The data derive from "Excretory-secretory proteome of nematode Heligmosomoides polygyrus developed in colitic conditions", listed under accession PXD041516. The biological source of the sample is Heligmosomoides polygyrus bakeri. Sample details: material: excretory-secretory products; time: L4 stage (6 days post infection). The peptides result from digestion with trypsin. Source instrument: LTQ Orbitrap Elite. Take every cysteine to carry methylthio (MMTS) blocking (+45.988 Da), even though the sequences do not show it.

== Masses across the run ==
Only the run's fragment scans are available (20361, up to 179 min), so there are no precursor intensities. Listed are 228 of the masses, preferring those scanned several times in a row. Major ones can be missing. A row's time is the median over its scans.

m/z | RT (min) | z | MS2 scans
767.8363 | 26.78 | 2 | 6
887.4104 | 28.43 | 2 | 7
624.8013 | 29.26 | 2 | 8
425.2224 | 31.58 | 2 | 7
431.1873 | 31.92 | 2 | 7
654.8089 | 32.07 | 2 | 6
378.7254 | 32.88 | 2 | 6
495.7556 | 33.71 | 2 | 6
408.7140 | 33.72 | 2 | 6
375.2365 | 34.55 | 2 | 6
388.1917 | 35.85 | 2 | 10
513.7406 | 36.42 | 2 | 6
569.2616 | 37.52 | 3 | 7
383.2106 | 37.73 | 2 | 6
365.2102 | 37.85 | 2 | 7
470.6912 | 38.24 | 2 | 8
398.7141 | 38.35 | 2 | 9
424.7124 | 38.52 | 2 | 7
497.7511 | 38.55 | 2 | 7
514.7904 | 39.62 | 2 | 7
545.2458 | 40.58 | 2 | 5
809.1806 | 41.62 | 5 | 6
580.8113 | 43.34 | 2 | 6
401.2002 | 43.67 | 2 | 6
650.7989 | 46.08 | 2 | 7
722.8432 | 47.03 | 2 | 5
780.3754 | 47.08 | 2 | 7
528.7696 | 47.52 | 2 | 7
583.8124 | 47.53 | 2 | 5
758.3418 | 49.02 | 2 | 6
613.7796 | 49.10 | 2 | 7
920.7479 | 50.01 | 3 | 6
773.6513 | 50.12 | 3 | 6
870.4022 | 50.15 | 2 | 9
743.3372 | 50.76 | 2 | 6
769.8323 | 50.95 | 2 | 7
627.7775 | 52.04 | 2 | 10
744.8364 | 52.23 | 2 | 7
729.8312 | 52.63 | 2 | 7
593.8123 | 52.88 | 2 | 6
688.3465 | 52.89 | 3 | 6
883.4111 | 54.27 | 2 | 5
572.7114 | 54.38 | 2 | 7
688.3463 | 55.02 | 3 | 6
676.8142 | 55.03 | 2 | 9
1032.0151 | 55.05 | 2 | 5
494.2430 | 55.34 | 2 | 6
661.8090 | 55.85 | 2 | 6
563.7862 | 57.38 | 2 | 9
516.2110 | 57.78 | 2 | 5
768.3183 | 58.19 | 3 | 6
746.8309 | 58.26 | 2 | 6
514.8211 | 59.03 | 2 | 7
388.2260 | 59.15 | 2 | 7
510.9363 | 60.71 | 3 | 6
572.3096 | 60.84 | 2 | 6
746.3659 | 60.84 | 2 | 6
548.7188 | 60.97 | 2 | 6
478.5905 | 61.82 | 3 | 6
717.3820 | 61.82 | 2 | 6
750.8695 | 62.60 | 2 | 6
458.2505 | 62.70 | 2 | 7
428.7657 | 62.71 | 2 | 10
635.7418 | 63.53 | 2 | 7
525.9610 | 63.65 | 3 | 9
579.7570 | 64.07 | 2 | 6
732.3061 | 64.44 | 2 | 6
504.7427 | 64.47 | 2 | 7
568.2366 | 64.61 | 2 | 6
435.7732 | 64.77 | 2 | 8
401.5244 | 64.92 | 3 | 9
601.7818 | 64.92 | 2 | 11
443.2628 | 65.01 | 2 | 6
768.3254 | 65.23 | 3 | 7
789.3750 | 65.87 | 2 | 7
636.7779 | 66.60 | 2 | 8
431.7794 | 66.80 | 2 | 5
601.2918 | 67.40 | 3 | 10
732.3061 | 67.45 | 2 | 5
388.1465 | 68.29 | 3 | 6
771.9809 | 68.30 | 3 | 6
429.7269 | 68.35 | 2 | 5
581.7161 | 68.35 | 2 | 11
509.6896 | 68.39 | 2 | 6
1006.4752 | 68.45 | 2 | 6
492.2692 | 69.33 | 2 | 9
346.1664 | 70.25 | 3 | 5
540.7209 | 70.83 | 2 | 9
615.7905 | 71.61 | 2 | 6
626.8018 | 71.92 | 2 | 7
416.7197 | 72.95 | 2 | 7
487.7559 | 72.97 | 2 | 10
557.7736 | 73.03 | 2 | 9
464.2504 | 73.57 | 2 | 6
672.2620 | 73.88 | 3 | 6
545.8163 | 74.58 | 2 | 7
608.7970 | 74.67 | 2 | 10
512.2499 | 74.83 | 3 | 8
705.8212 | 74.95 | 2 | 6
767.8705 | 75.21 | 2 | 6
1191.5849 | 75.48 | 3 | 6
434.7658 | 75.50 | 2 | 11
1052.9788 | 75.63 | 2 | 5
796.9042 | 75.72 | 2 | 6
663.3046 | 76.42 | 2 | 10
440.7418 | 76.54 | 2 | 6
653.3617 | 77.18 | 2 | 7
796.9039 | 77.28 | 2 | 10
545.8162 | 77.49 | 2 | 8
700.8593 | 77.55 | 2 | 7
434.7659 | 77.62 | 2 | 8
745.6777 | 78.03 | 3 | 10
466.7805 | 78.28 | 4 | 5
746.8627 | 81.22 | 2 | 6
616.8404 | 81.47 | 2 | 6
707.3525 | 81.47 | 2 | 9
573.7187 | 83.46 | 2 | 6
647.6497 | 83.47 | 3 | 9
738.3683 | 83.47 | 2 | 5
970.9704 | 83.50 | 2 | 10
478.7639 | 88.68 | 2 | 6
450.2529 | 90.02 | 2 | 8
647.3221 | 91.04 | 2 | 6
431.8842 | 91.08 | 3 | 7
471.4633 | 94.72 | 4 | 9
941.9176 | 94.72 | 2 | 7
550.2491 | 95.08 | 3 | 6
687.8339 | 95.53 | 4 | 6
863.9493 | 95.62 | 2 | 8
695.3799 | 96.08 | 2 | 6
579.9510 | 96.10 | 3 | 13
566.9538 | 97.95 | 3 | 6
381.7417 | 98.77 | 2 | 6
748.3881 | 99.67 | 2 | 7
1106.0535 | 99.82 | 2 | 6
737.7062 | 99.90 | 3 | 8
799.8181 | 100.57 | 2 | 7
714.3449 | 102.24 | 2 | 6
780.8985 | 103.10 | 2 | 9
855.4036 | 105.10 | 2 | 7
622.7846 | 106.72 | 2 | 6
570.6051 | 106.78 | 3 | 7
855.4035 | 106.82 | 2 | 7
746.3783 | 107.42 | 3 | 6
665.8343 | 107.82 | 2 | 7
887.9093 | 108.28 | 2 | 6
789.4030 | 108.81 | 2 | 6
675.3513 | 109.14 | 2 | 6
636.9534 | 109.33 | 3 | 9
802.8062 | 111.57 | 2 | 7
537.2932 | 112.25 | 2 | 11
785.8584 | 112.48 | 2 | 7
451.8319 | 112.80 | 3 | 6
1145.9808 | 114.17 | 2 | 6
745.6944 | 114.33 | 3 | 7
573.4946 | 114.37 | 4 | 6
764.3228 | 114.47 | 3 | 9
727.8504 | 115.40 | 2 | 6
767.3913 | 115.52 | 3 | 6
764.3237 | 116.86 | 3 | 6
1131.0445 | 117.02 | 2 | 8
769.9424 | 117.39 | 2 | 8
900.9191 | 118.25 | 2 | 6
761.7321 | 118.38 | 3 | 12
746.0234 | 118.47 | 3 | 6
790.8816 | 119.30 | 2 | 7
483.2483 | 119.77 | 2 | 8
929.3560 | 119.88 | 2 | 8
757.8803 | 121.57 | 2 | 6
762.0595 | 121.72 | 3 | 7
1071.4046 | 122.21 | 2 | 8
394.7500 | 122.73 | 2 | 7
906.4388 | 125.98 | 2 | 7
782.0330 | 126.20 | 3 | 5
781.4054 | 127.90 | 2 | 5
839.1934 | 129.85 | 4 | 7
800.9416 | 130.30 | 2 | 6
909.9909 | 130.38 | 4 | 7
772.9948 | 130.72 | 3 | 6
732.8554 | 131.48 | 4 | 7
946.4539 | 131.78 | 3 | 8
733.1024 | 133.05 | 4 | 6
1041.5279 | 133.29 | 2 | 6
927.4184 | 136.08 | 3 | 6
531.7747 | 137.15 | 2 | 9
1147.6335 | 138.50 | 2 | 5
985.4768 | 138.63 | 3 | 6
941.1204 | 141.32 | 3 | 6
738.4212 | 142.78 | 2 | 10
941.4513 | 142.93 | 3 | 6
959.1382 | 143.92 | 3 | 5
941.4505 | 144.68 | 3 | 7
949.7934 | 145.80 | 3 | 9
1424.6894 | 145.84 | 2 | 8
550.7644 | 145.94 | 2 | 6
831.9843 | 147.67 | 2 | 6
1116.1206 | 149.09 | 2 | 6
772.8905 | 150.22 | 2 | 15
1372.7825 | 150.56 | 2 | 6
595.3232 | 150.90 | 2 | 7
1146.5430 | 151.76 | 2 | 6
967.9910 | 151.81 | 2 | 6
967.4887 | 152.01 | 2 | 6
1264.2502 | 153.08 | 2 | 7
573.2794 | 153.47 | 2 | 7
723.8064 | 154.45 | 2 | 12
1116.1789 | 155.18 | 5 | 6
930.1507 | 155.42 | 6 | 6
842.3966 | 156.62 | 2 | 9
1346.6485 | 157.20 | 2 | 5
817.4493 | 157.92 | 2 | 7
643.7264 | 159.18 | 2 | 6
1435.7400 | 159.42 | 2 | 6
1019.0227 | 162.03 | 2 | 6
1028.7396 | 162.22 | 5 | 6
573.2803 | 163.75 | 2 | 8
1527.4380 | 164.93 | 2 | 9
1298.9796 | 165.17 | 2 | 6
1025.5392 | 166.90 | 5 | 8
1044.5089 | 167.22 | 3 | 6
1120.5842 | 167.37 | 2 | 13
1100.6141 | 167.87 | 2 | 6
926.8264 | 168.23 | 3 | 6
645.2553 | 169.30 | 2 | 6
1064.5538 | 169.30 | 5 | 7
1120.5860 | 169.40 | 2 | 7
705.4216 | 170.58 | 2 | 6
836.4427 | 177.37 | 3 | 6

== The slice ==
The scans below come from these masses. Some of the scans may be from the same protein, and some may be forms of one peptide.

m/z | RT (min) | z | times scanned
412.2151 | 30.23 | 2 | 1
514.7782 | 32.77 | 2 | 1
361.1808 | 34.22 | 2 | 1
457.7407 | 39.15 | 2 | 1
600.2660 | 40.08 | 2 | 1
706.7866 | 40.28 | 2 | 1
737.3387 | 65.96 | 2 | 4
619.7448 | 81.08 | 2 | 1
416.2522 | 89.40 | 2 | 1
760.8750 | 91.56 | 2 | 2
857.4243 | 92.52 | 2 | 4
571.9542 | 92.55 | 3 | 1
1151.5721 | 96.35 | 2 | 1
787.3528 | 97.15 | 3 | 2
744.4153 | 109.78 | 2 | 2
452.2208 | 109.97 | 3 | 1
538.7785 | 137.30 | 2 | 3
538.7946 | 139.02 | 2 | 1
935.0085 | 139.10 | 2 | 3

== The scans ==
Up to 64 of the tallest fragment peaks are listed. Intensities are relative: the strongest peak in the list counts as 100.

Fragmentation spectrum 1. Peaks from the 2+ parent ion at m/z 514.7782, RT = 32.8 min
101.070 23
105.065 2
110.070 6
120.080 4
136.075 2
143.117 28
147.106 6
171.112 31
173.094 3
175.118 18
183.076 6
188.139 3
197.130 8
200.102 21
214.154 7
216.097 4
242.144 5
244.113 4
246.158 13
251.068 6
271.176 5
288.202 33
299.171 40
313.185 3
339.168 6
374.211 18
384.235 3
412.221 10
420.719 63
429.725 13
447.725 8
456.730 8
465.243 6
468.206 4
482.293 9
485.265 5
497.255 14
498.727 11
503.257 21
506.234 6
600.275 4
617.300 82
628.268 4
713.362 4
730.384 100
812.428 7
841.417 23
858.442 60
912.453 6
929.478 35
Candidate sequences:
  VAQLNEQAR	near certain, 99%
From: TipAS domain-containing protein (HPBE_LOCUS325, A0A3P7U868)
Fragment ions:
101.070 23 imm Q
105.065 2 none
110.070 6 none
120.080 4 none
136.075 2 none
143.117 28 a(2)
147.106 6 none
171.112 31 b(2)
173.094 3 none
175.118 18 y(1)
183.076 6 none
188.139 3 none
197.130 8 none
200.102 21 internal-AQ
214.154 7 none
216.097 4 none
242.144 5 none
244.113 4 none
246.158 13 y(2)
251.068 6 none
271.176 5 a(3)
288.202 33 none
299.171 40 b(3)
313.185 3 internal-AQL
339.168 6 none
374.211 18 y(3)
384.235 3 none
412.221 10 none
420.719 63 y(7)-H2O^2
429.725 13 y(7)^2
447.725 8 none
456.730 8 y(8)-NH3^2
465.243 6 y(8)^2
468.206 4 none
482.293 9 none
485.265 5 none
497.255 14 none
498.727 11 none
503.257 21 y(4)
506.234 6 none
600.275 4 y(5)-NH3
617.300 82 y(5)
628.268 4 none
713.362 4 y(6)-NH3
730.384 100 y(6)
812.428 7 none
841.417 23 y(7)-NH3
858.442 60 y(7)
912.453 6 y(8)-NH3
929.478 35 y(8)

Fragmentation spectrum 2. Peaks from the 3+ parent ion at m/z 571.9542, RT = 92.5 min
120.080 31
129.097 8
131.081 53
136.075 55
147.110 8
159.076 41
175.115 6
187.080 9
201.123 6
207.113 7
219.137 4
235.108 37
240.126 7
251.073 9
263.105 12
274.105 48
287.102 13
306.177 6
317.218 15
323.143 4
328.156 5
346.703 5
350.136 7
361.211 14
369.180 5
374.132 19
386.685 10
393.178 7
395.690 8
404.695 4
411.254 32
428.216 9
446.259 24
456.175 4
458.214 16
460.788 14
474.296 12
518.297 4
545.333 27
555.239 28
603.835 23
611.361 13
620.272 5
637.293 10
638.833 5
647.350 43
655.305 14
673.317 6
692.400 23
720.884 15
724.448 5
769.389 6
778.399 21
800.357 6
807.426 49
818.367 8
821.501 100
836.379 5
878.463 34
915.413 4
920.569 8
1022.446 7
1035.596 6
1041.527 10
Candidate sequences:
  SADFSGNDVPLHISVR	near certain, 99%
From: Galectin (A0A8L8KMH7)
Fragment ions:
120.080 31 imm F
129.097 8 none
131.081 53 a(2)
136.075 55 none
147.110 8 none
159.076 41 b(2)
175.115 6 none
187.080 9 none
201.123 6 internal-IS
207.113 7 internal-FS-CO
219.137 4 none
235.108 37 internal-FS
240.126 7 none
251.073 9 none
263.105 12 internal-DF
274.105 48 b(3)
287.102 13 none
306.177 6 none
317.218 15 none
323.143 4 none
328.156 5 none
346.703 5 none
350.136 7 internal-DFS
361.211 14 none
369.180 5 none
374.132 19 internal-SGND
386.685 10 none
393.178 7 none
395.690 8 none
404.695 4 none
411.254 32 y(7)^2
428.216 9 none
446.259 24 none
456.175 4 none
458.214 16 none
460.788 14 y(8)^2
474.296 12 none
518.297 4 y(9)^2
545.333 27 none
555.239 28 none
603.835 23 y(11)^2
611.361 13 y(5)
620.272 5 none
637.293 10 none
638.833 5 y(12)-NH3^2
647.350 43 y(12)^2
655.305 14 none
673.317 6 none
692.400 23 none
720.884 15 y(13)^2
724.448 5 y(6)
769.389 6 y(14)-H2O^2
778.399 21 y(14)^2
800.357 6 none
807.426 49 none
818.367 8 none
821.501 100 y(7)
836.379 5 none
878.463 34 none
915.413 4 none
920.569 8 y(8)
1022.446 7 none
1035.596 6 y(9)
1041.527 10 none

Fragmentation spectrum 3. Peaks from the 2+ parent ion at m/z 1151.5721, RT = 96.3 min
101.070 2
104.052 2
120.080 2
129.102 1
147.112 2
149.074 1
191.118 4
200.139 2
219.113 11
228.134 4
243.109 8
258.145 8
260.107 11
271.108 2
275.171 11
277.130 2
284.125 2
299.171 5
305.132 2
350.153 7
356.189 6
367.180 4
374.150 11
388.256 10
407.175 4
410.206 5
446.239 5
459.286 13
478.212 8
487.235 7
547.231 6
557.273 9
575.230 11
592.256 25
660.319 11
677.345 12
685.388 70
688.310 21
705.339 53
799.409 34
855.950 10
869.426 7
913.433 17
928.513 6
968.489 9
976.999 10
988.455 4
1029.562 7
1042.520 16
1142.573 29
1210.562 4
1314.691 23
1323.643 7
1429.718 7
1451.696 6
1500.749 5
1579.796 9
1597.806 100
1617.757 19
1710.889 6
Candidate sequences:
  AFMQNLPADGDLTKDPEALQK	near certain, 99%
From: TipAS domain-containing protein (HPBE_LOCUS325, A0A3P7U868)
Fragment ions:
101.070 2 imm Q
104.052 2 imm M
120.080 2 imm F
129.102 1 y(1)-H2O
147.112 2 y(1)
149.074 1 none
191.118 4 a(2)
200.139 2 internal-NL-CO
219.113 11 b(2)
228.134 4 internal-NL
243.109 8 internal-QN
258.145 8 y(2)-NH3
260.107 11 internal-MQ
271.108 2 none
275.171 11 y(2)
277.130 2 none
284.125 2 internal-PAD
299.171 5 none
305.132 2 none
350.153 7 b(3)
356.189 6 none
367.180 4 none
374.150 11 internal-MQN
388.256 10 y(3)
407.175 4 internal-FMQ
410.206 5 none
446.239 5 none
459.286 13 none
478.212 8 b(4)
487.235 7 internal-MQNL
547.231 6 none
557.273 9 none
575.230 11 b(5)-NH3
592.256 25 b(5)
660.319 11 none
677.345 12 a(6)
685.388 70 y(6)
688.310 21 b(6)-NH3
705.339 53 b(6)
799.409 34 y(15)^2
855.950 10 y(16)^2
869.426 7 none
913.433 17 b(17)-H2O^2
928.513 6 y(8)
968.489 9 y(18)-NH3^2
976.999 10 y(18)^2
988.455 4 b(9)
1029.562 7 y(9)
1042.520 16 y(19)^2
1142.573 29 parent-H2O^2
1210.562 4 none
1314.691 23 y(12)
1323.643 7 none
1429.718 7 y(13)
1451.696 6 none
1500.749 5 y(14)
1579.796 9 y(15)-H2O
1597.806 100 y(15)
1617.757 19 b(15)
1710.889 6 y(16)

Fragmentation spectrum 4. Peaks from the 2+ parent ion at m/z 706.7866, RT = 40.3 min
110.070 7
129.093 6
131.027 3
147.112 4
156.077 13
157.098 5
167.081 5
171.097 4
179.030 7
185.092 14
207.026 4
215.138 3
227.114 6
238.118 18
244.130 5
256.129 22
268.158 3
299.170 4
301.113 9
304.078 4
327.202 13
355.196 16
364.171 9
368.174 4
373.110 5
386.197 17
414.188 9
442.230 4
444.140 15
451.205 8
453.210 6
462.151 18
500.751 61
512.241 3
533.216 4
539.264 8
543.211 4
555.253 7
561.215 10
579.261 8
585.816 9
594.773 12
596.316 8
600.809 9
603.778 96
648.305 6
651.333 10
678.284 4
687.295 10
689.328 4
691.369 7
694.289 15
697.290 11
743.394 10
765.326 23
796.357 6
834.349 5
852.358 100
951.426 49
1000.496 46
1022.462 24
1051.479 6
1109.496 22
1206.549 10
Candidate sequences:
  GCPSAVSADQSHAH	near certain, 99%
From: Venom allergen/ancylostoma secreted protein-like 6 (G4XWX3)
Fragment ions:
110.070 7 imm H
129.093 6 none
131.027 3 none
147.112 4 none
156.077 13 y(1)
157.098 5 internal-PS-CO
167.081 5 internal-PS-H2O
171.097 4 none
179.030 7 a(2)
185.092 14 internal-PS
207.026 4 b(2)
215.138 3 none
227.114 6 y(2)
238.118 18 internal-PSA-H2O
244.130 5 none
256.129 22 internal-PSA
268.158 3 none
299.170 4 none
301.113 9 none
304.078 4 b(3)
327.202 13 none
355.196 16 internal-PSAV
364.171 9 y(3)
368.174 4 none
373.110 5 none
386.197 17 none
414.188 9 none
442.230 4 internal-PSAVS
444.140 15 b(5)-H2O
451.205 8 y(4)
453.210 6 none
462.151 18 b(5)
500.751 61 none
512.241 3 none
533.216 4 none
539.264 8 none
543.211 4 none
555.253 7 y(11)^2
561.215 10 b(6)
579.261 8 y(5)
585.816 9 none
594.773 12 y(12)-H2O^2
596.316 8 none
600.809 9 none
603.778 96 y(12)^2
648.305 6 none
651.333 10 none
678.284 4 none
687.295 10 none
689.328 4 none
691.369 7 none
694.289 15 y(6)
697.290 11 none
743.394 10 none
765.326 23 y(7)
796.357 6 none
834.349 5 y(8)-H2O
852.358 100 y(8)
951.426 49 y(9)
1000.496 46 none
1022.462 24 y(10)
1051.479 6 none
1109.496 22 y(11)
1206.549 10 y(12)

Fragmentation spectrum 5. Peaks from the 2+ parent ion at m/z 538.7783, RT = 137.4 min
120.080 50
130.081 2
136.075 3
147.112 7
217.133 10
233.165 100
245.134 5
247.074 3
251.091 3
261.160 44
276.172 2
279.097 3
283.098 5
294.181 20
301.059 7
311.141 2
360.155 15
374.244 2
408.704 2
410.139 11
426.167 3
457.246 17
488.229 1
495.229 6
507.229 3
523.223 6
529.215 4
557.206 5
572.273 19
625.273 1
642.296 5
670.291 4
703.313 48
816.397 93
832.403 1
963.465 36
Candidate sequences:
  LFIMDYFK	near certain, 99%
From: Venom allergen/ancylostoma secreted protein-like 6 (G4XWX3)
Fragment ions:
120.080 50 imm F
130.081 2 none
136.075 3 imm Y
147.112 7 y(1)
217.133 10 none
233.165 100 a(2)
245.134 5 internal-IM
247.074 3 internal-MD
251.091 3 none
261.160 44 b(2)
276.172 2 y(2)-H2O
279.097 3 internal-DY
283.098 5 none
294.181 20 y(2)
301.059 7 none
311.141 2 internal-YF
360.155 15 none
374.244 2 b(3)
408.704 2 y(6)^2
410.139 11 internal-MDY
426.167 3 internal-DYF
457.246 17 y(3)
488.229 1 none
495.229 6 none
507.229 3 internal-FIMD
523.223 6 internal-IMDY
529.215 4 none
557.206 5 internal-MDYF
572.273 19 y(4)
625.273 1 none
642.296 5 none
670.291 4 none
703.313 48 y(5)
816.397 93 y(6)
832.403 1 none
963.465 36 y(7)

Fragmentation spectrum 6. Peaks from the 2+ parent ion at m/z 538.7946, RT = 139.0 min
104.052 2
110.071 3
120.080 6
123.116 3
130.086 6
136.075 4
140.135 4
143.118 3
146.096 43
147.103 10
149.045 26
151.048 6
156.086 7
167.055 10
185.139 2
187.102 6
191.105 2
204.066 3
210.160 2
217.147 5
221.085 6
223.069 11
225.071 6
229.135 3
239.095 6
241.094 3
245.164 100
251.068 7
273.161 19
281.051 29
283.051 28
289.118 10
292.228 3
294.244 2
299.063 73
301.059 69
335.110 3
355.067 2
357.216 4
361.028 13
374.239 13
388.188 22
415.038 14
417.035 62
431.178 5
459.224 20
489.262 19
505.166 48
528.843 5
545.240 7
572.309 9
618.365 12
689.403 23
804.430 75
Candidate sequences:
  (+26)-VFDAIMNIK	very likely, 85%
From: Tr-type G domain-containing protein (HPBE_LOCUS10213, A0A183FR02)
Fragment ions:
104.052 2 imm M
110.071 3 none
120.080 6 imm F
123.116 3 none
130.086 6 y(1)-NH3
136.075 4 none
140.135 4 none
143.118 3 none
146.096 43 none
147.103 10 none
149.045 26 none
151.048 6 none
156.086 7 none
167.055 10 none
185.139 2 none
187.102 6 none
191.105 2 none
204.066 3 none
210.160 2 none
217.147 5 none
221.085 6 none
223.069 11 none
225.071 6 none
229.135 3 none
239.095 6 none
241.094 3 none
245.164 100 a(2)
251.068 7 none
273.161 19 b(2)
281.051 29 none
283.051 28 none
289.118 10 none
292.228 3 none
294.244 2 none
299.063 73 none
301.059 69 none
335.110 3 none
355.067 2 none
357.216 4 y(3)-NH3
361.028 13 none
374.239 13 y(3)
388.188 22 b(3)
415.038 14 none
417.035 62 none
431.178 5 none
459.224 20 b(4)
489.262 19 none
505.166 48 none
528.843 5 none
545.240 7 none
572.309 9 b(5)
618.365 12 y(5)
689.403 23 y(6)
804.430 75 y(7)

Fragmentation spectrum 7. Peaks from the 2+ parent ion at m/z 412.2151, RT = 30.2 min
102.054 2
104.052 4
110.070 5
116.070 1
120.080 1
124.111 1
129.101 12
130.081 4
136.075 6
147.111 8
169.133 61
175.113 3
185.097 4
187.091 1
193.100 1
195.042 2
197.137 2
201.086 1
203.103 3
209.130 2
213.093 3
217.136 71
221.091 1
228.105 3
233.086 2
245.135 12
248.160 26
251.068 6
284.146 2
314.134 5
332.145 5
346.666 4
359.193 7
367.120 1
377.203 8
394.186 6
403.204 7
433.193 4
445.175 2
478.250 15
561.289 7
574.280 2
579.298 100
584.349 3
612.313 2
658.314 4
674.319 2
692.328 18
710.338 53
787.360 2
Candidate sequences:
  LMTTETK	near certain, 99%
From: TipAS domain-containing protein (HPBE_LOCUS325, A0A3P7U868)
Fragment ions:
102.054 2 imm E
104.052 4 imm M
110.070 5 none
116.070 1 none
120.080 1 none
124.111 1 none
129.101 12 y(1)-H2O
130.081 4 none
136.075 6 none
147.111 8 y(1)
169.133 61 none
175.113 3 none
185.097 4 none
187.091 1 none
193.100 1 none
195.042 2 none
197.137 2 none
201.086 1 none
203.103 3 internal-TT
209.130 2 none
213.093 3 none
217.136 71 a(2)
221.091 1 none
228.105 3 none
233.086 2 none
245.135 12 b(2)
248.160 26 y(2)
251.068 6 none
284.146 2 none
314.134 5 internal-TTE-H2O
332.145 5 internal-TTE
346.666 4 y(6)-H2O^2
359.193 7 y(3)-H2O
367.120 1 none
377.203 8 y(3)
394.186 6 none
403.204 7 none
433.193 4 internal-TTET
445.175 2 none
478.250 15 y(4)
561.289 7 y(5)-H2O
574.280 2 none
579.298 100 y(5)
584.349 3 none
612.313 2 none
658.314 4 none
674.319 2 none
692.328 18 y(6)-H2O
710.338 53 y(6)
787.360 2 none

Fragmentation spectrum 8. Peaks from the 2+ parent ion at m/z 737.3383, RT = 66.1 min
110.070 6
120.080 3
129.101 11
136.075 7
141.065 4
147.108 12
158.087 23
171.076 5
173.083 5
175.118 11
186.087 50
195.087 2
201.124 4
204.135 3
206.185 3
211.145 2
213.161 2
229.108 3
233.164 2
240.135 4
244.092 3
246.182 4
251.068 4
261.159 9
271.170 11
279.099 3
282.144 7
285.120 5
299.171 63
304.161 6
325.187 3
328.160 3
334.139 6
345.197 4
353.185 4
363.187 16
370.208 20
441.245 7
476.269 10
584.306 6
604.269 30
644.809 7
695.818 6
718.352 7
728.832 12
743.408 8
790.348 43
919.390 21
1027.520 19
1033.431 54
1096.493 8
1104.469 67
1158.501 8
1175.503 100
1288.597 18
Candidate sequences:
  NALAANEWGNEER	near certain, 99%
From: Galectin (A0A8L8KMH7)
Fragment ions:
110.070 6 none
120.080 3 none
129.101 11 none
136.075 7 none
141.065 4 none
147.108 12 none
158.087 23 none
171.076 5 none
173.083 5 none
175.118 11 y(1)
186.087 50 b(2)
195.087 2 none
201.124 4 none
204.135 3 none
206.185 3 none
211.145 2 none
213.161 2 none
229.108 3 none
233.164 2 none
240.135 4 none
244.092 3 internal-NE
246.182 4 none
251.068 4 none
261.159 9 none
271.170 11 none
279.099 3 none
282.144 7 b(3)-NH3
285.120 5 none
299.171 63 b(3)
304.161 6 y(2)
325.187 3 none
328.160 3 none
334.139 6 none
345.197 4 none
353.185 4 b(4)-NH3
363.187 16 none
370.208 20 b(4)
441.245 7 b(5)
476.269 10 none
584.306 6 none
604.269 30 y(5)
644.809 7 none
695.818 6 none
718.352 7 none
728.832 12 parent-NH3^2
743.408 8 none
790.348 43 y(6)
919.390 21 y(7)
1027.520 19 none
1033.431 54 y(8)
1096.493 8 none
1104.469 67 y(9)
1158.501 8 none
1175.503 100 y(10)
1288.597 18 y(11)

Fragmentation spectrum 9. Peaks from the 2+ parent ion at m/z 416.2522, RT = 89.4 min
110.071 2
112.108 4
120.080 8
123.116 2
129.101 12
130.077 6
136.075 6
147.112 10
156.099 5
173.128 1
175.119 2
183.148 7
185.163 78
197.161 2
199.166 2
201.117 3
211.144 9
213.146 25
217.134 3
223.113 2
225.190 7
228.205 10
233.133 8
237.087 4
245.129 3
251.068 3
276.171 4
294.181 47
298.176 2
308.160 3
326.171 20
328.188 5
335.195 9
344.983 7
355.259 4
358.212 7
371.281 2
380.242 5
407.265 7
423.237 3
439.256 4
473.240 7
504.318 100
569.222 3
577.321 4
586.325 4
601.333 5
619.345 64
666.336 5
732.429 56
Candidate sequences:
  VLDPIFK	near certain, 99%
From: Tr-type G domain-containing protein (HPBE_LOCUS10213, A0A183FR02)
Fragment ions:
110.071 2 none
112.108 4 none
120.080 8 imm F
123.116 2 none
129.101 12 y(1)-H2O
130.077 6 none
136.075 6 none
147.112 10 y(1)
156.099 5 none
173.128 1 none
175.119 2 none
183.148 7 internal-PI-CO
185.163 78 a(2)
197.161 2 none
199.166 2 none
201.117 3 none
211.144 9 internal-PI
213.146 25 none
217.134 3 none
223.113 2 none
225.190 7 none
228.205 10 none
233.133 8 none
237.087 4 none
245.129 3 none
251.068 3 none
276.171 4 y(2)-H2O
294.181 47 y(2)
298.176 2 none
308.160 3 none
326.171 20 internal-LDP
328.188 5 b(3)
335.195 9 none
344.983 7 none
355.259 4 none
358.212 7 internal-PIF
371.281 2 none
380.242 5 none
407.265 7 y(3)
423.237 3 none
439.256 4 internal-LDPI
473.240 7 internal-DPIF
504.318 100 y(4)
569.222 3 none
577.321 4 none
586.325 4 none
601.333 5 y(5)-H2O
619.345 64 y(5)
666.336 5 none
732.429 56 y(6)

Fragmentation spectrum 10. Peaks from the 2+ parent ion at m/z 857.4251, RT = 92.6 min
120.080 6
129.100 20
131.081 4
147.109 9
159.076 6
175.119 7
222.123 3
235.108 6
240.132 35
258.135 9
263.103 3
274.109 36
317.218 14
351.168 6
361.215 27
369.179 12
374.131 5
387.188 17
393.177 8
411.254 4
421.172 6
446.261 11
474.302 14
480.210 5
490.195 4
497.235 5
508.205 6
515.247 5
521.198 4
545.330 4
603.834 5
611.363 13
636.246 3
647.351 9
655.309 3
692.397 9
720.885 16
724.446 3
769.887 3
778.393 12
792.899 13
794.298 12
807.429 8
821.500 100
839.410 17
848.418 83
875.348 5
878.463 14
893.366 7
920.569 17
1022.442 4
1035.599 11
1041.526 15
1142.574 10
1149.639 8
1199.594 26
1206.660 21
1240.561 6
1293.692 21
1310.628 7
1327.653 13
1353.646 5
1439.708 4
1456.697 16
Same neutral mass as scan 2, at another charge and at about the same time. Recurring here: that scan's y(6), y(7), y(8), y(9), y(11)^2, y(12)^2, y(13)^2 and y(14)^2.
Candidate sequences:
  SADFSGNDVPLHISVR	very likely, 90%
From: Galectin (A0A8L8KMH7)
Fragment ions:
120.080 6 imm F
129.100 20 none
131.081 4 a(2)
147.109 9 none
159.076 6 b(2)
175.119 7 y(1)
222.123 3 none
235.108 6 internal-FS
240.132 35 none
258.135 9 none
263.103 3 internal-DF
274.109 36 none
317.218 14 none
351.168 6 none
361.215 27 none
369.179 12 none
374.131 5 internal-SGND
387.188 17 none
393.177 8 a(4)
411.254 4 none
421.172 6 b(4)
446.261 11 none
474.302 14 y(4)
480.210 5 a(5)
490.195 4 b(5)-H2O
497.235 5 none
508.205 6 b(5)
515.247 5 none
521.198 4 none
545.330 4 none
603.834 5 y(11)^2
611.363 13 y(5)
636.246 3 none
647.351 9 y(12)^2
655.309 3 none
692.397 9 none
720.885 16 y(13)^2
724.446 3 y(6)
769.887 3 y(14)-NH3^2
778.393 12 y(14)^2
792.899 13 none
794.298 12 b(8)
807.429 8 none
821.500 100 y(7)
839.410 17 none
848.418 83 none
875.348 5 b(9)-H2O
878.463 14 none
893.366 7 b(9)
920.569 17 y(8)
1022.442 4 none
1035.599 11 y(9)
1041.526 15 none
1142.574 10 none
1149.639 8 y(10)
1199.594 26 none
1206.660 21 y(11)
1240.561 6 b(12)
1293.692 21 y(12)
1310.628 7 none
1327.653 13 none
1353.646 5 b(13)
1439.708 4 none
1456.697 16 none

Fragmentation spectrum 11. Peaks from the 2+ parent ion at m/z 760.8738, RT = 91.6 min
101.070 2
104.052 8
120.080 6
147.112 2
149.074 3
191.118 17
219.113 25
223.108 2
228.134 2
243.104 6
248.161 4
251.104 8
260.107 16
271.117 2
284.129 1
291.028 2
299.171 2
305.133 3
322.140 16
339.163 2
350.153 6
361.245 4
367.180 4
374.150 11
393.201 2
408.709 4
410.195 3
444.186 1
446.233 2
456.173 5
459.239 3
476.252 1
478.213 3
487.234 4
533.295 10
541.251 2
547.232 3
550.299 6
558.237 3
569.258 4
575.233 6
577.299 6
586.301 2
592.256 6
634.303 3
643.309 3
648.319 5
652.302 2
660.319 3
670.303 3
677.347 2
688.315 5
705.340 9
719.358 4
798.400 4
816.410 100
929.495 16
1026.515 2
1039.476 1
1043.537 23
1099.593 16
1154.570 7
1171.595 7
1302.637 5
Against scan 3, the neutral mass is about 781.40 Da lighter. The peaks in common include scan 3's b(2), b(3), b(4), b(5), b(6) and y(1). Moved by the same mass: scan 3's y(9) to 248.16 (y(2) here), y(12) to 533.30 (y(5) here), y(13) to 648.32 (y(6) here), y(14) to 719.36 (y(7) here), y(15) to 816.41 (y(8) here).
Candidate sequences:
  AFMQNLPADGDLTK	near certain, 99%
From: TipAS domain-containing protein (HPBE_LOCUS325, A0A3P7U868)
Fragment ions:
101.070 2 imm Q
104.052 8 imm M
120.080 6 imm F
147.112 2 y(1)
149.074 3 none
191.118 17 a(2)
219.113 25 b(2)
223.108 2 none
228.134 2 internal-NL
243.104 6 none
248.161 4 y(2)
251.104 8 none
260.107 16 internal-MQ
271.117 2 none
284.129 1 none
291.028 2 none
299.171 2 none
305.133 3 none
322.140 16 none
339.163 2 none
350.153 6 b(3)
361.245 4 y(3)
367.180 4 none
374.150 11 internal-MQN
393.201 2 none
408.709 4 y(8)^2
410.195 3 none
444.186 1 none
446.233 2 none
456.173 5 internal-PADGD
459.239 3 none
476.252 1 none
478.213 3 b(4)
487.234 4 internal-MQNL
533.295 10 y(5)
541.251 2 none
547.232 3 none
550.299 6 none
558.237 3 none
569.258 4 internal-PADGDL
575.233 6 b(5)-NH3
577.299 6 y(11)-H2O^2
586.301 2 y(11)^2
592.256 6 b(5)
634.303 3 none
643.309 3 y(12)-NH3^2
648.319 5 y(6)
652.302 2 none
660.319 3 none
670.303 3 none
677.347 2 a(6)
688.315 5 b(6)-NH3
705.340 9 b(6)
719.358 4 y(7)
798.400 4 y(8)-H2O
816.410 100 y(8)
929.495 16 y(9)
1026.515 2 y(10)-NH3
1039.476 1 none
1043.537 23 y(10)
1099.593 16 none
1154.570 7 y(11)-NH3
1171.595 7 y(11)
1302.637 5 y(12)

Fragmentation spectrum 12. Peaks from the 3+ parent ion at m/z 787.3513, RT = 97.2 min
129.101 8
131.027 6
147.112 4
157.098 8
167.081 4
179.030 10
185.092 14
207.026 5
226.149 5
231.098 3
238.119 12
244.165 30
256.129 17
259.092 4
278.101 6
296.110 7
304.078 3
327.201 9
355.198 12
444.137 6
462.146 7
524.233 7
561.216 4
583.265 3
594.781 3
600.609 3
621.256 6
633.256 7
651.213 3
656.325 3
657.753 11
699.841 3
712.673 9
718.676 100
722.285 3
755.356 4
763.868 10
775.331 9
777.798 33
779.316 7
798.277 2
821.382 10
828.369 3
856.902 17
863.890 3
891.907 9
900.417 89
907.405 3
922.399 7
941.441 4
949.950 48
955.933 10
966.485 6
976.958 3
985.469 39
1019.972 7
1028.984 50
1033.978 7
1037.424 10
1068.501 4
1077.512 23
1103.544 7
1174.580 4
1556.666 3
Against scan 4, the neutral mass is about 947.47 Da heavier. Shared peaks include that scan's b(2), b(3), b(5) and b(6). Moved by the same mass, divided by the ion's charge: that scan's y(1) to 1103.54 (y(8) here), y(2) to 1174.58 (y(9) here), y(11)^2 to 1028.98 (y(18)^2 here), y(12)^2 to 1077.51 (y(19)^2 here).
Candidate sequences:
  GCPSAVSADQSHAHWFNFQPK	near certain, 99%
From: Venom allergen/ancylostoma secreted protein-like 6 (G4XWX3)
Fragment ions:
129.101 8 y(1)-H2O
131.027 6 none
147.112 4 y(1)
157.098 8 internal-PS-CO
167.081 4 internal-PS-H2O
179.030 10 a(2)
185.092 14 internal-PS
207.026 5 b(2)
226.149 5 none
231.098 3 none
238.119 12 internal-PSA-H2O
244.165 30 y(2)
256.129 17 internal-PSA
259.092 4 none
278.101 6 none
296.110 7 none
304.078 3 b(3)
327.201 9 none
355.198 12 y(3)-NH3
444.137 6 b(5)-H2O
462.146 7 b(5)
524.233 7 none
561.216 4 b(6)
583.265 3 none
594.781 3 none
600.609 3 none
621.256 6 none
633.256 7 none
651.213 3 none
656.325 3 y(10)^2
657.753 11 none
699.841 3 y(11)^2
712.673 9 none
718.676 100 y(19)^3
722.285 3 none
755.356 4 y(12)-NH3^2
763.868 10 y(12)^2
775.331 9 none
777.798 33 none
779.316 7 none
798.277 2 none
821.382 10 y(13)^2
828.369 3 none
856.902 17 y(14)^2
863.890 3 none
891.907 9 y(15)-NH3^2
900.417 89 y(15)^2
907.405 3 none
922.399 7 none
941.441 4 y(16)-NH3^2
949.950 48 y(16)^2
955.933 10 none
966.485 6 y(7)
976.958 3 y(17)-NH3^2
985.469 39 y(17)^2
1019.972 7 y(18)-H2O^2
1028.984 50 y(18)^2
1033.978 7 none
1037.424 10 none
1068.501 4 y(19)-H2O^2
1077.512 23 y(19)^2
1103.544 7 y(8)
1174.580 4 y(9)
1556.666 3 none

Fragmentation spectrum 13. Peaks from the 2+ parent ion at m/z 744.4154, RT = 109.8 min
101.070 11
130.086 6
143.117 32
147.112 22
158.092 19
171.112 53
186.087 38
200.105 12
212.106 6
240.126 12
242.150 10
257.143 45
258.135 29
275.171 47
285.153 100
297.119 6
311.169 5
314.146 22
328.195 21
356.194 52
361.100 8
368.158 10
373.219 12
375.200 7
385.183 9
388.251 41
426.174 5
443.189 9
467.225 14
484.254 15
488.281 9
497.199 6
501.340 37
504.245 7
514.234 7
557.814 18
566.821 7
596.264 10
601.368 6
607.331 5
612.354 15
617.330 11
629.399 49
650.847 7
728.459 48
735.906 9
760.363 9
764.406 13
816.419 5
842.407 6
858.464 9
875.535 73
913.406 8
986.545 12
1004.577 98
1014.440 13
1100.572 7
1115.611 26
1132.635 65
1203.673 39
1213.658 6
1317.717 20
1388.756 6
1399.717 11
Candidate sequences:
  VANAQEFVQLIQK	near certain, 99%
From: TipAS domain-containing protein (HPBE_LOCUS325, A0A3P7U868)
Fragment ions:
101.070 11 imm Q
130.086 6 y(1)-NH3
143.117 32 a(2)
147.112 22 y(1)
158.092 19 internal-AN-CO
171.112 53 b(2)
186.087 38 internal-AN
200.105 12 none
212.106 6 none
240.126 12 none
242.150 10 internal-QL
257.143 45 none
258.135 29 none
275.171 47 y(2)
285.153 100 b(3)
297.119 6 none
311.169 5 none
314.146 22 internal-NAQ
328.195 21 none
356.194 52 b(4)
361.100 8 none
368.158 10 none
373.219 12 none
375.200 7 internal-FVQ
385.183 9 internal-ANAQ
388.251 41 none
426.174 5 none
443.189 9 internal-NAQE
467.225 14 b(5)-NH3
484.254 15 b(5)
488.281 9 none
497.199 6 none
501.340 37 y(4)
504.245 7 internal-QEFV
514.234 7 none
557.814 18 y(9)-H2O^2
566.821 7 y(9)^2
596.264 10 b(6)-NH3
601.368 6 none
607.331 5 none
612.354 15 none
617.330 11 none
629.399 49 y(5)
650.847 7 y(11)-NH3^2
728.459 48 none
735.906 9 parent-NH3^2
760.363 9 b(7)
764.406 13 none
816.419 5 none
842.407 6 b(8)-NH3
858.464 9 none
875.535 73 y(7)
913.406 8 none
986.545 12 none
1004.577 98 y(8)
1014.440 13 none
1100.572 7 b(10)
1115.611 26 y(9)-NH3
1132.635 65 y(9)
1203.673 39 y(10)
1213.658 6 b(11)
1317.717 20 y(11)
1388.756 6 y(12)
1399.717 11 none

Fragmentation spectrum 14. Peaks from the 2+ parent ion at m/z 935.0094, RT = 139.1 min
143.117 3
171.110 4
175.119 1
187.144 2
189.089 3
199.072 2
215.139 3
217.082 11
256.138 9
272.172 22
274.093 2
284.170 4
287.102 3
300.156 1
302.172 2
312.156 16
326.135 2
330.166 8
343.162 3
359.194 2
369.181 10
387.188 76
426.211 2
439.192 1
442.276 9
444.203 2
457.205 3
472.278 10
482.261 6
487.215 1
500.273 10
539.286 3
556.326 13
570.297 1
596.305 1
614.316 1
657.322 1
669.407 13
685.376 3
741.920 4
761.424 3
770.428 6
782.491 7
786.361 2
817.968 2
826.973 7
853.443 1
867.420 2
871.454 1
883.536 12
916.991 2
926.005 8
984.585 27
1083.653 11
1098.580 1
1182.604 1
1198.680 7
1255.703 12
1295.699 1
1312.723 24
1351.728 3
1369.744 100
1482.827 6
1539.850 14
Candidate sequences:
  DTIGIGGGDVTTLLNGLPR	near certain, 99%
From: Novel secreted protein 4 (nsp-4, G3C8V6)
Fragment ions:
143.117 3 none
171.110 4 none
175.119 1 y(1)
187.144 2 internal-TI-CO
189.089 3 a(2)
199.072 2 b(2)-H2O
215.139 3 internal-TI
217.082 11 b(2)
256.138 9 none
272.172 22 y(2)
274.093 2 none
284.170 4 none
287.102 3 none
300.156 1 none
302.172 2 a(3)
312.156 16 b(3)-H2O
326.135 2 none
330.166 8 b(3)
343.162 3 none
359.194 2 a(4)
369.181 10 b(4)-H2O
387.188 76 b(4)
426.211 2 none
439.192 1 none
442.276 9 y(4)
444.203 2 none
457.205 3 none
472.278 10 a(5)
482.261 6 b(5)-H2O
487.215 1 none
500.273 10 b(5)
539.286 3 b(6)-H2O
556.326 13 y(5)
570.297 1 none
596.305 1 b(7)-H2O
614.316 1 b(7)
657.322 1 none
669.407 13 y(6)
685.376 3 y(14)^2
741.920 4 y(15)^2
761.424 3 y(16)-H2O^2
770.428 6 y(16)^2
782.491 7 y(7)
786.361 2 b(9)
817.968 2 y(17)-H2O^2
826.973 7 y(17)^2
853.443 1 none
867.420 2 b(10)-H2O
871.454 1 none
883.536 12 y(8)
916.991 2 none
926.005 8 parent-H2O^2
984.585 27 y(9)
1083.653 11 y(10)
1098.580 1 none
1182.604 1 b(13)-H2O
1198.680 7 y(11)
1255.703 12 y(12)
1295.699 1 none
1312.723 24 y(13)
1351.728 3 y(14)-H2O
1369.744 100 y(14)
1482.827 6 y(15)
1539.850 14 y(16)

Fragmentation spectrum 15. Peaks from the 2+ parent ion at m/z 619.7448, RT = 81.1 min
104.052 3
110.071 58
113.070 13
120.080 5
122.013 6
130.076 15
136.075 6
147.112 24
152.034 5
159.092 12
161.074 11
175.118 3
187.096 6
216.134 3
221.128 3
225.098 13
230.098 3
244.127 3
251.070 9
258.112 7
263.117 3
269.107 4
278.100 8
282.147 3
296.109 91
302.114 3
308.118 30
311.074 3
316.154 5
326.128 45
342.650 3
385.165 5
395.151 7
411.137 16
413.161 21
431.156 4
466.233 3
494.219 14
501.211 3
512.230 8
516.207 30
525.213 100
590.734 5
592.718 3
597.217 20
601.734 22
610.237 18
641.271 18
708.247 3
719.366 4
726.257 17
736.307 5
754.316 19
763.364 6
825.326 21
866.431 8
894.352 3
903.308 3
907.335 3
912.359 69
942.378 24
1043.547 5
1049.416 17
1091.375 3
Candidate sequences:
  GMHSVEWDCK selected as M+1	near certain, 99%
From: Venom allergen/ancylostoma secreted protein-like 6 (G4XWX3)
Fragment ions:
104.052 3 imm M
110.071 58 imm H
113.070 13 none
120.080 5 none
122.013 6 none
130.076 15 none
136.075 6 none
147.112 24 y(1)
152.034 5 none
159.092 12 imm W
161.074 11 a(2)
175.118 3 none
187.096 6 none
216.134 3 none
221.128 3 none
225.098 13 internal-HS
230.098 3 none
244.127 3 none
251.070 9 none
258.112 7 none
263.117 3 none
269.107 4 internal-MH
278.100 8 y(2)-H2O
282.147 3 none
296.109 91 y(2)
302.114 3 internal-WD
308.118 30 b(3)-H2O
311.074 3 none
316.154 5 none
326.128 45 b(3)
342.650 3 none
385.165 5 a(4)
395.151 7 b(4)-H2O
411.137 16 y(3)
413.161 21 b(4)
431.156 4 internal-EWD
466.233 3 none
494.219 14 b(5)-H2O
501.211 3 none
512.230 8 b(5)
516.207 30 y(8)-H2O^2
525.213 100 y(8)^2
590.734 5 y(9)^2
592.718 3 none
597.217 20 y(4)
601.734 22 none
610.237 18 parent-H2O^2
641.271 18 b(6)
708.247 3 y(5)-H2O
719.366 4 none
726.257 17 y(5)
736.307 5 none
754.316 19 none
763.364 6 none
825.326 21 y(6)
866.431 8 none
894.352 3 y(7)-H2O
903.308 3 none
907.335 3 none
912.359 69 y(7)
942.378 24 b(8)
1043.547 5 none
1049.416 17 y(8)
1091.375 3 b(9)

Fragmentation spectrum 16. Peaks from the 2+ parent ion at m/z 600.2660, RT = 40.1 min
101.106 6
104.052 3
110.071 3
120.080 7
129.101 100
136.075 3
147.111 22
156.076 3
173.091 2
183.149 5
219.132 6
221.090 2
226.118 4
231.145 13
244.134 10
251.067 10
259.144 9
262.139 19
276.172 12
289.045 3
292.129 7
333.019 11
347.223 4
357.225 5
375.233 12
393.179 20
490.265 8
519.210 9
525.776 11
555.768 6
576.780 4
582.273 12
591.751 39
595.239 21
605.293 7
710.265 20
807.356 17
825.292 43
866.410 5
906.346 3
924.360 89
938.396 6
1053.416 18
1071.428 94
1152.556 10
Candidate sequences:
  KFVDDSDMDK	near certain, 99%
From: Venom allergen/ancylostoma secreted protein-like 6 (G4XWX3)
Fragment ions:
101.106 6 a(1)
104.052 3 imm M
110.071 3 none
120.080 7 imm F
129.101 100 y(1)-H2O
136.075 3 none
147.111 22 y(1)
156.076 3 none
173.091 2 none
183.149 5 none
219.132 6 none
221.090 2 none
226.118 4 none
231.145 13 none
244.134 10 none
251.067 10 none
259.144 9 b(2)-NH3
262.139 19 y(2)
276.172 12 b(2)
289.045 3 none
292.129 7 none
333.019 11 none
347.223 4 none
357.225 5 b(3)-H2O
375.233 12 none
393.179 20 y(3)
490.265 8 b(4)
519.210 9 none
525.776 11 none
555.768 6 none
576.780 4 none
582.273 12 none
591.751 39 parent-NH3^2
595.239 21 y(5)
605.293 7 b(5)
710.265 20 y(6)
807.356 17 b(7)
825.292 43 y(7)
866.410 5 none
906.346 3 y(8)-H2O
924.360 89 y(8)
938.396 6 b(8)
1053.416 18 b(9)
1071.428 94 y(9)
1152.556 10 none

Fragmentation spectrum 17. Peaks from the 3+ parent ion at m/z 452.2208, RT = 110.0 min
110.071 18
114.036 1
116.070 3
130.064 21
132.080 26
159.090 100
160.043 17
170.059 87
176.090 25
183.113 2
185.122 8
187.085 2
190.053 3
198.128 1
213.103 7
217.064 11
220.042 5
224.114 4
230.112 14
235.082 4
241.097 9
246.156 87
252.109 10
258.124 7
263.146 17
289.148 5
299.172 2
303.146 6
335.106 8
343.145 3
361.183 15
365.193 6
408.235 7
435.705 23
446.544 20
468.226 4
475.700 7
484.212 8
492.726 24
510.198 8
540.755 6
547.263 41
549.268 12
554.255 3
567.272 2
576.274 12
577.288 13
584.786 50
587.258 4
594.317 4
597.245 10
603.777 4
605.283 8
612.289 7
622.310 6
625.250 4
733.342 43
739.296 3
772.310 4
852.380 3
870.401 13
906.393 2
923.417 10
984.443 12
Candidate sequences:
  WAINHWWDAR	near certain, 99%
From: Venom allergen/ancylostoma secreted protein-like 6 (G4XWX3)
Fragment ions:
110.071 18 imm H
114.036 1 none
116.070 3 none
130.064 21 none
132.080 26 none
159.090 100 imm W
160.043 17 none
170.059 87 none
176.090 25 none
183.113 2 none
185.122 8 none
187.085 2 none
190.053 3 none
198.128 1 none
213.103 7 none
217.064 11 none
220.042 5 none
224.114 4 internal-NH-CO
230.112 14 none
235.082 4 none
241.097 9 none
246.156 87 y(2)
252.109 10 internal-NH
258.124 7 b(2)
263.146 17 none
289.148 5 none
299.172 2 internal-AIN
303.146 6 b(5)-NH3^2
335.106 8 none
343.145 3 none
361.183 15 y(3)
365.193 6 internal-INH
408.235 7 none
435.705 23 y(6)^2
446.544 20 parent-NH3^3
468.226 4 b(4)-NH3
475.700 7 none
484.212 8 y(7)-NH3^2
492.726 24 y(7)^2
510.198 8 none
540.755 6 y(8)-NH3^2
547.263 41 y(4)
549.268 12 y(8)^2
554.255 3 none
567.272 2 none
576.274 12 y(9)-NH3^2
577.288 13 none
584.786 50 y(9)^2
587.258 4 none
594.317 4 a(5)
597.245 10 none
603.777 4 none
605.283 8 b(5)-NH3
612.289 7 none
622.310 6 b(5)
625.250 4 internal-HWWD
733.342 43 y(5)
739.296 3 none
772.310 4 none
852.380 3 none
870.401 13 y(6)
906.393 2 none
923.417 10 none
984.443 12 y(7)

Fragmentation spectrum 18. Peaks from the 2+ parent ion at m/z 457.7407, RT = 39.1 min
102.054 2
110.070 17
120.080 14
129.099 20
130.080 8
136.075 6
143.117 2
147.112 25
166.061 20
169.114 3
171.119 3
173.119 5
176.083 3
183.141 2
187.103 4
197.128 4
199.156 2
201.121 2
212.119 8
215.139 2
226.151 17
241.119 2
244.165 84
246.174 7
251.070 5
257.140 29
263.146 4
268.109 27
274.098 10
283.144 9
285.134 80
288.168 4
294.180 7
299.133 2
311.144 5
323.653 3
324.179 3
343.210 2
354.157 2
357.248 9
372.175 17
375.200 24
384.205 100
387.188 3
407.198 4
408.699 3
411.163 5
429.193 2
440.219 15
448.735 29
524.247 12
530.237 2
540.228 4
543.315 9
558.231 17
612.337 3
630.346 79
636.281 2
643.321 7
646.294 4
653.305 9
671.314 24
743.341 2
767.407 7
Candidate sequences:
  FHSGELPK	near certain, 99%
From: TipAS domain-containing protein (HPBE_LOCUS325, A0A3P7U868)
Fragment ions:
102.054 2 imm E
110.070 17 imm H
120.080 14 imm F
129.099 20 none
130.080 8 none
136.075 6 none
143.117 2 none
147.112 25 y(1)
166.061 20 none
169.114 3 none
171.119 3 none
173.119 5 none
176.083 3 none
183.141 2 none
187.103 4 none
197.128 4 none
199.156 2 none
201.121 2 none
212.119 8 none
215.139 2 none
226.151 17 none
241.119 2 none
244.165 84 y(2)
246.174 7 none
251.070 5 none
257.140 29 a(2)
263.146 4 none
268.109 27 none
274.098 10 none
283.144 9 none
285.134 80 b(2)
288.168 4 none
294.180 7 none
299.133 2 none
311.144 5 none
323.653 3 none
324.179 3 none
343.210 2 none
354.157 2 b(3)-H2O
357.248 9 y(3)
372.175 17 none
375.200 24 y(7)-H2O^2
384.205 100 y(7)^2
387.188 3 internal-SGEL
407.198 4 none
408.699 3 none
411.163 5 internal-HSGE
429.193 2 none
440.219 15 none
448.735 29 parent-H2O^2
524.247 12 none
530.237 2 a(5)
540.228 4 none
543.315 9 y(5)
558.231 17 b(5)
612.337 3 y(6)-H2O
630.346 79 y(6)
636.281 2 none
643.321 7 a(6)
646.294 4 none
653.305 9 b(6)-H2O
671.314 24 b(6)
743.341 2 none
767.407 7 y(7)

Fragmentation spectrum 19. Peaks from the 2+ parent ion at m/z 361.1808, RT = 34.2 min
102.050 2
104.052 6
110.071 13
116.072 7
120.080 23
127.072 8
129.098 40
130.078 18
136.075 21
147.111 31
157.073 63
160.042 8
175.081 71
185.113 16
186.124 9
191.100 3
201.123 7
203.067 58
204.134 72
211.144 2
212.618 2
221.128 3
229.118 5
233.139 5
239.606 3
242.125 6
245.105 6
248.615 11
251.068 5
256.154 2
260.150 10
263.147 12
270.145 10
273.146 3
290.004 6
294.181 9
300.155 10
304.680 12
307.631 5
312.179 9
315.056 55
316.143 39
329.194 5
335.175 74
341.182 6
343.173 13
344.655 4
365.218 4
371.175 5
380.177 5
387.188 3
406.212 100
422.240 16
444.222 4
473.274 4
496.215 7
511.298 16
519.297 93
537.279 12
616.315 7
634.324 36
Candidate sequences:
  SDLAMGK	near certain, 99%
From: Venom allergen/ancylostoma secreted protein-like 6 (G4XWX3)
Fragment ions:
102.050 2 none
104.052 6 imm M
110.071 13 none
116.072 7 none
120.080 23 none
127.072 8 none
129.098 40 none
130.078 18 none
136.075 21 none
147.111 31 y(1)
157.073 63 none
160.042 8 none
175.081 71 none
185.113 16 none
186.124 9 y(2)-H2O
191.100 3 none
201.123 7 internal-DL-CO
203.067 58 b(2)
204.134 72 y(2)
211.144 2 none
212.618 2 none
221.128 3 none
229.118 5 internal-DL
233.139 5 none
239.606 3 none
242.125 6 none
245.105 6 none
248.615 11 none
251.068 5 none
256.154 2 none
260.150 10 y(5)^2
263.147 12 none
270.145 10 none
273.146 3 none
290.004 6 none
294.181 9 none
300.155 10 internal-DLA
304.680 12 none
307.631 5 none
312.179 9 none
315.056 55 none
316.143 39 none
329.194 5 none
335.175 74 y(3)
341.182 6 none
343.173 13 none
344.655 4 none
365.218 4 none
371.175 5 none
380.177 5 none
387.188 3 b(4)
406.212 100 y(4)
422.240 16 none
444.222 4 none
473.274 4 none
496.215 7 none
511.298 16 none
519.297 93 y(5)
537.279 12 none
616.315 7 y(6)-H2O
634.324 36 y(6)

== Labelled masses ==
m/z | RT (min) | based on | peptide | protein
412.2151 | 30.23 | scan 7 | LMTTETK | TipAS domain-containing protein (A0A3P7U868)
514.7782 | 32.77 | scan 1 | VAQLNEQAR | TipAS domain-containing protein (A0A3P7U868)
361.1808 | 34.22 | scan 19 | SDLAMGK | Venom allergen/ancylostoma secreted protein-like 6 (G4XWX3)
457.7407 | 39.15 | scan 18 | FHSGELPK | TipAS domain-containing protein (A0A3P7U868)
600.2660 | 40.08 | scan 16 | KFVDDSDMDK | Venom allergen/ancylostoma secreted protein-like 6 (G4XWX3)
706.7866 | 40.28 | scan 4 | GCPSAVSADQSHAH | Venom allergen/ancylostoma secreted protein-like 6 (G4XWX3)
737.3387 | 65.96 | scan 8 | NALAANEWGNEER | Galectin (A0A8L8KMH7)
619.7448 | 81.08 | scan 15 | GMHSVEWDCK selected as M+1 | Venom allergen/ancylostoma secreted protein-like 6 (G4XWX3)
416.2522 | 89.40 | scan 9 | VLDPIFK | Tr-type G domain-containing protein (A0A183FR02)
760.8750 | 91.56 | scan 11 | AFMQNLPADGDLTK | TipAS domain-containing protein (A0A3P7U868)
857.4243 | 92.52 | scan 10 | SADFSGNDVPLHISVR | Galectin (A0A8L8KMH7)
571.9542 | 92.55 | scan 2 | SADFSGNDVPLHISVR | Galectin (A0A8L8KMH7)
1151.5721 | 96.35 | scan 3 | AFMQNLPADGDLTKDPEALQK | TipAS domain-containing protein (A0A3P7U868)
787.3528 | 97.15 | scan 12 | GCPSAVSADQSHAHWFNFQPK | Venom allergen/ancylostoma secreted protein-like 6 (G4XWX3)
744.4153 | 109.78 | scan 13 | VANAQEFVQLIQK | TipAS domain-containing protein (A0A3P7U868)
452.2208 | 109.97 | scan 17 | WAINHWWDAR | Venom allergen/ancylostoma secreted protein-like 6 (G4XWX3)
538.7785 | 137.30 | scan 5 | LFIMDYFK | Venom allergen/ancylostoma secreted protein-like 6 (G4XWX3)
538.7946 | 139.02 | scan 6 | (+26)-VFDAIMNIK | Tr-type G domain-containing protein (A0A183FR02)
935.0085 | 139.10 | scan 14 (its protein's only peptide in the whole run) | DTIGIGGGDVTTLLNGLPR | nsp-4 (rests on one peptide)

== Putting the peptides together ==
- Scans 1, 3, 7, 11, 13 and 18: 6 peptides of TipAS domain-containing protein (HPBE_LOCUS325, A0A3P7U868). These scans cover residues 34-54, 74-82, 152-172 and 181-187 of its 188 residues.
- Scans 2, 8 and 10: 2 peptides of Galectin (A0A8L8KMH7). These scans cover residues 33-48 and 191-203 of its 264 residues.
- Scans 4, 5, 12, 15, 16, 17 and 19: 7 peptides of Venom allergen/ancylostoma secreted protein-like 6 (G4XWX3). These scans cover residues 69-78, 89-109, 241-247 and 324-351 of its 417 residues.
- Scans 6 and 9: 2 peptides of Tr-type G domain-containing protein (HPBE_LOCUS10213, A0A183FR02). These scans cover residues 287-302 of its 852 residues.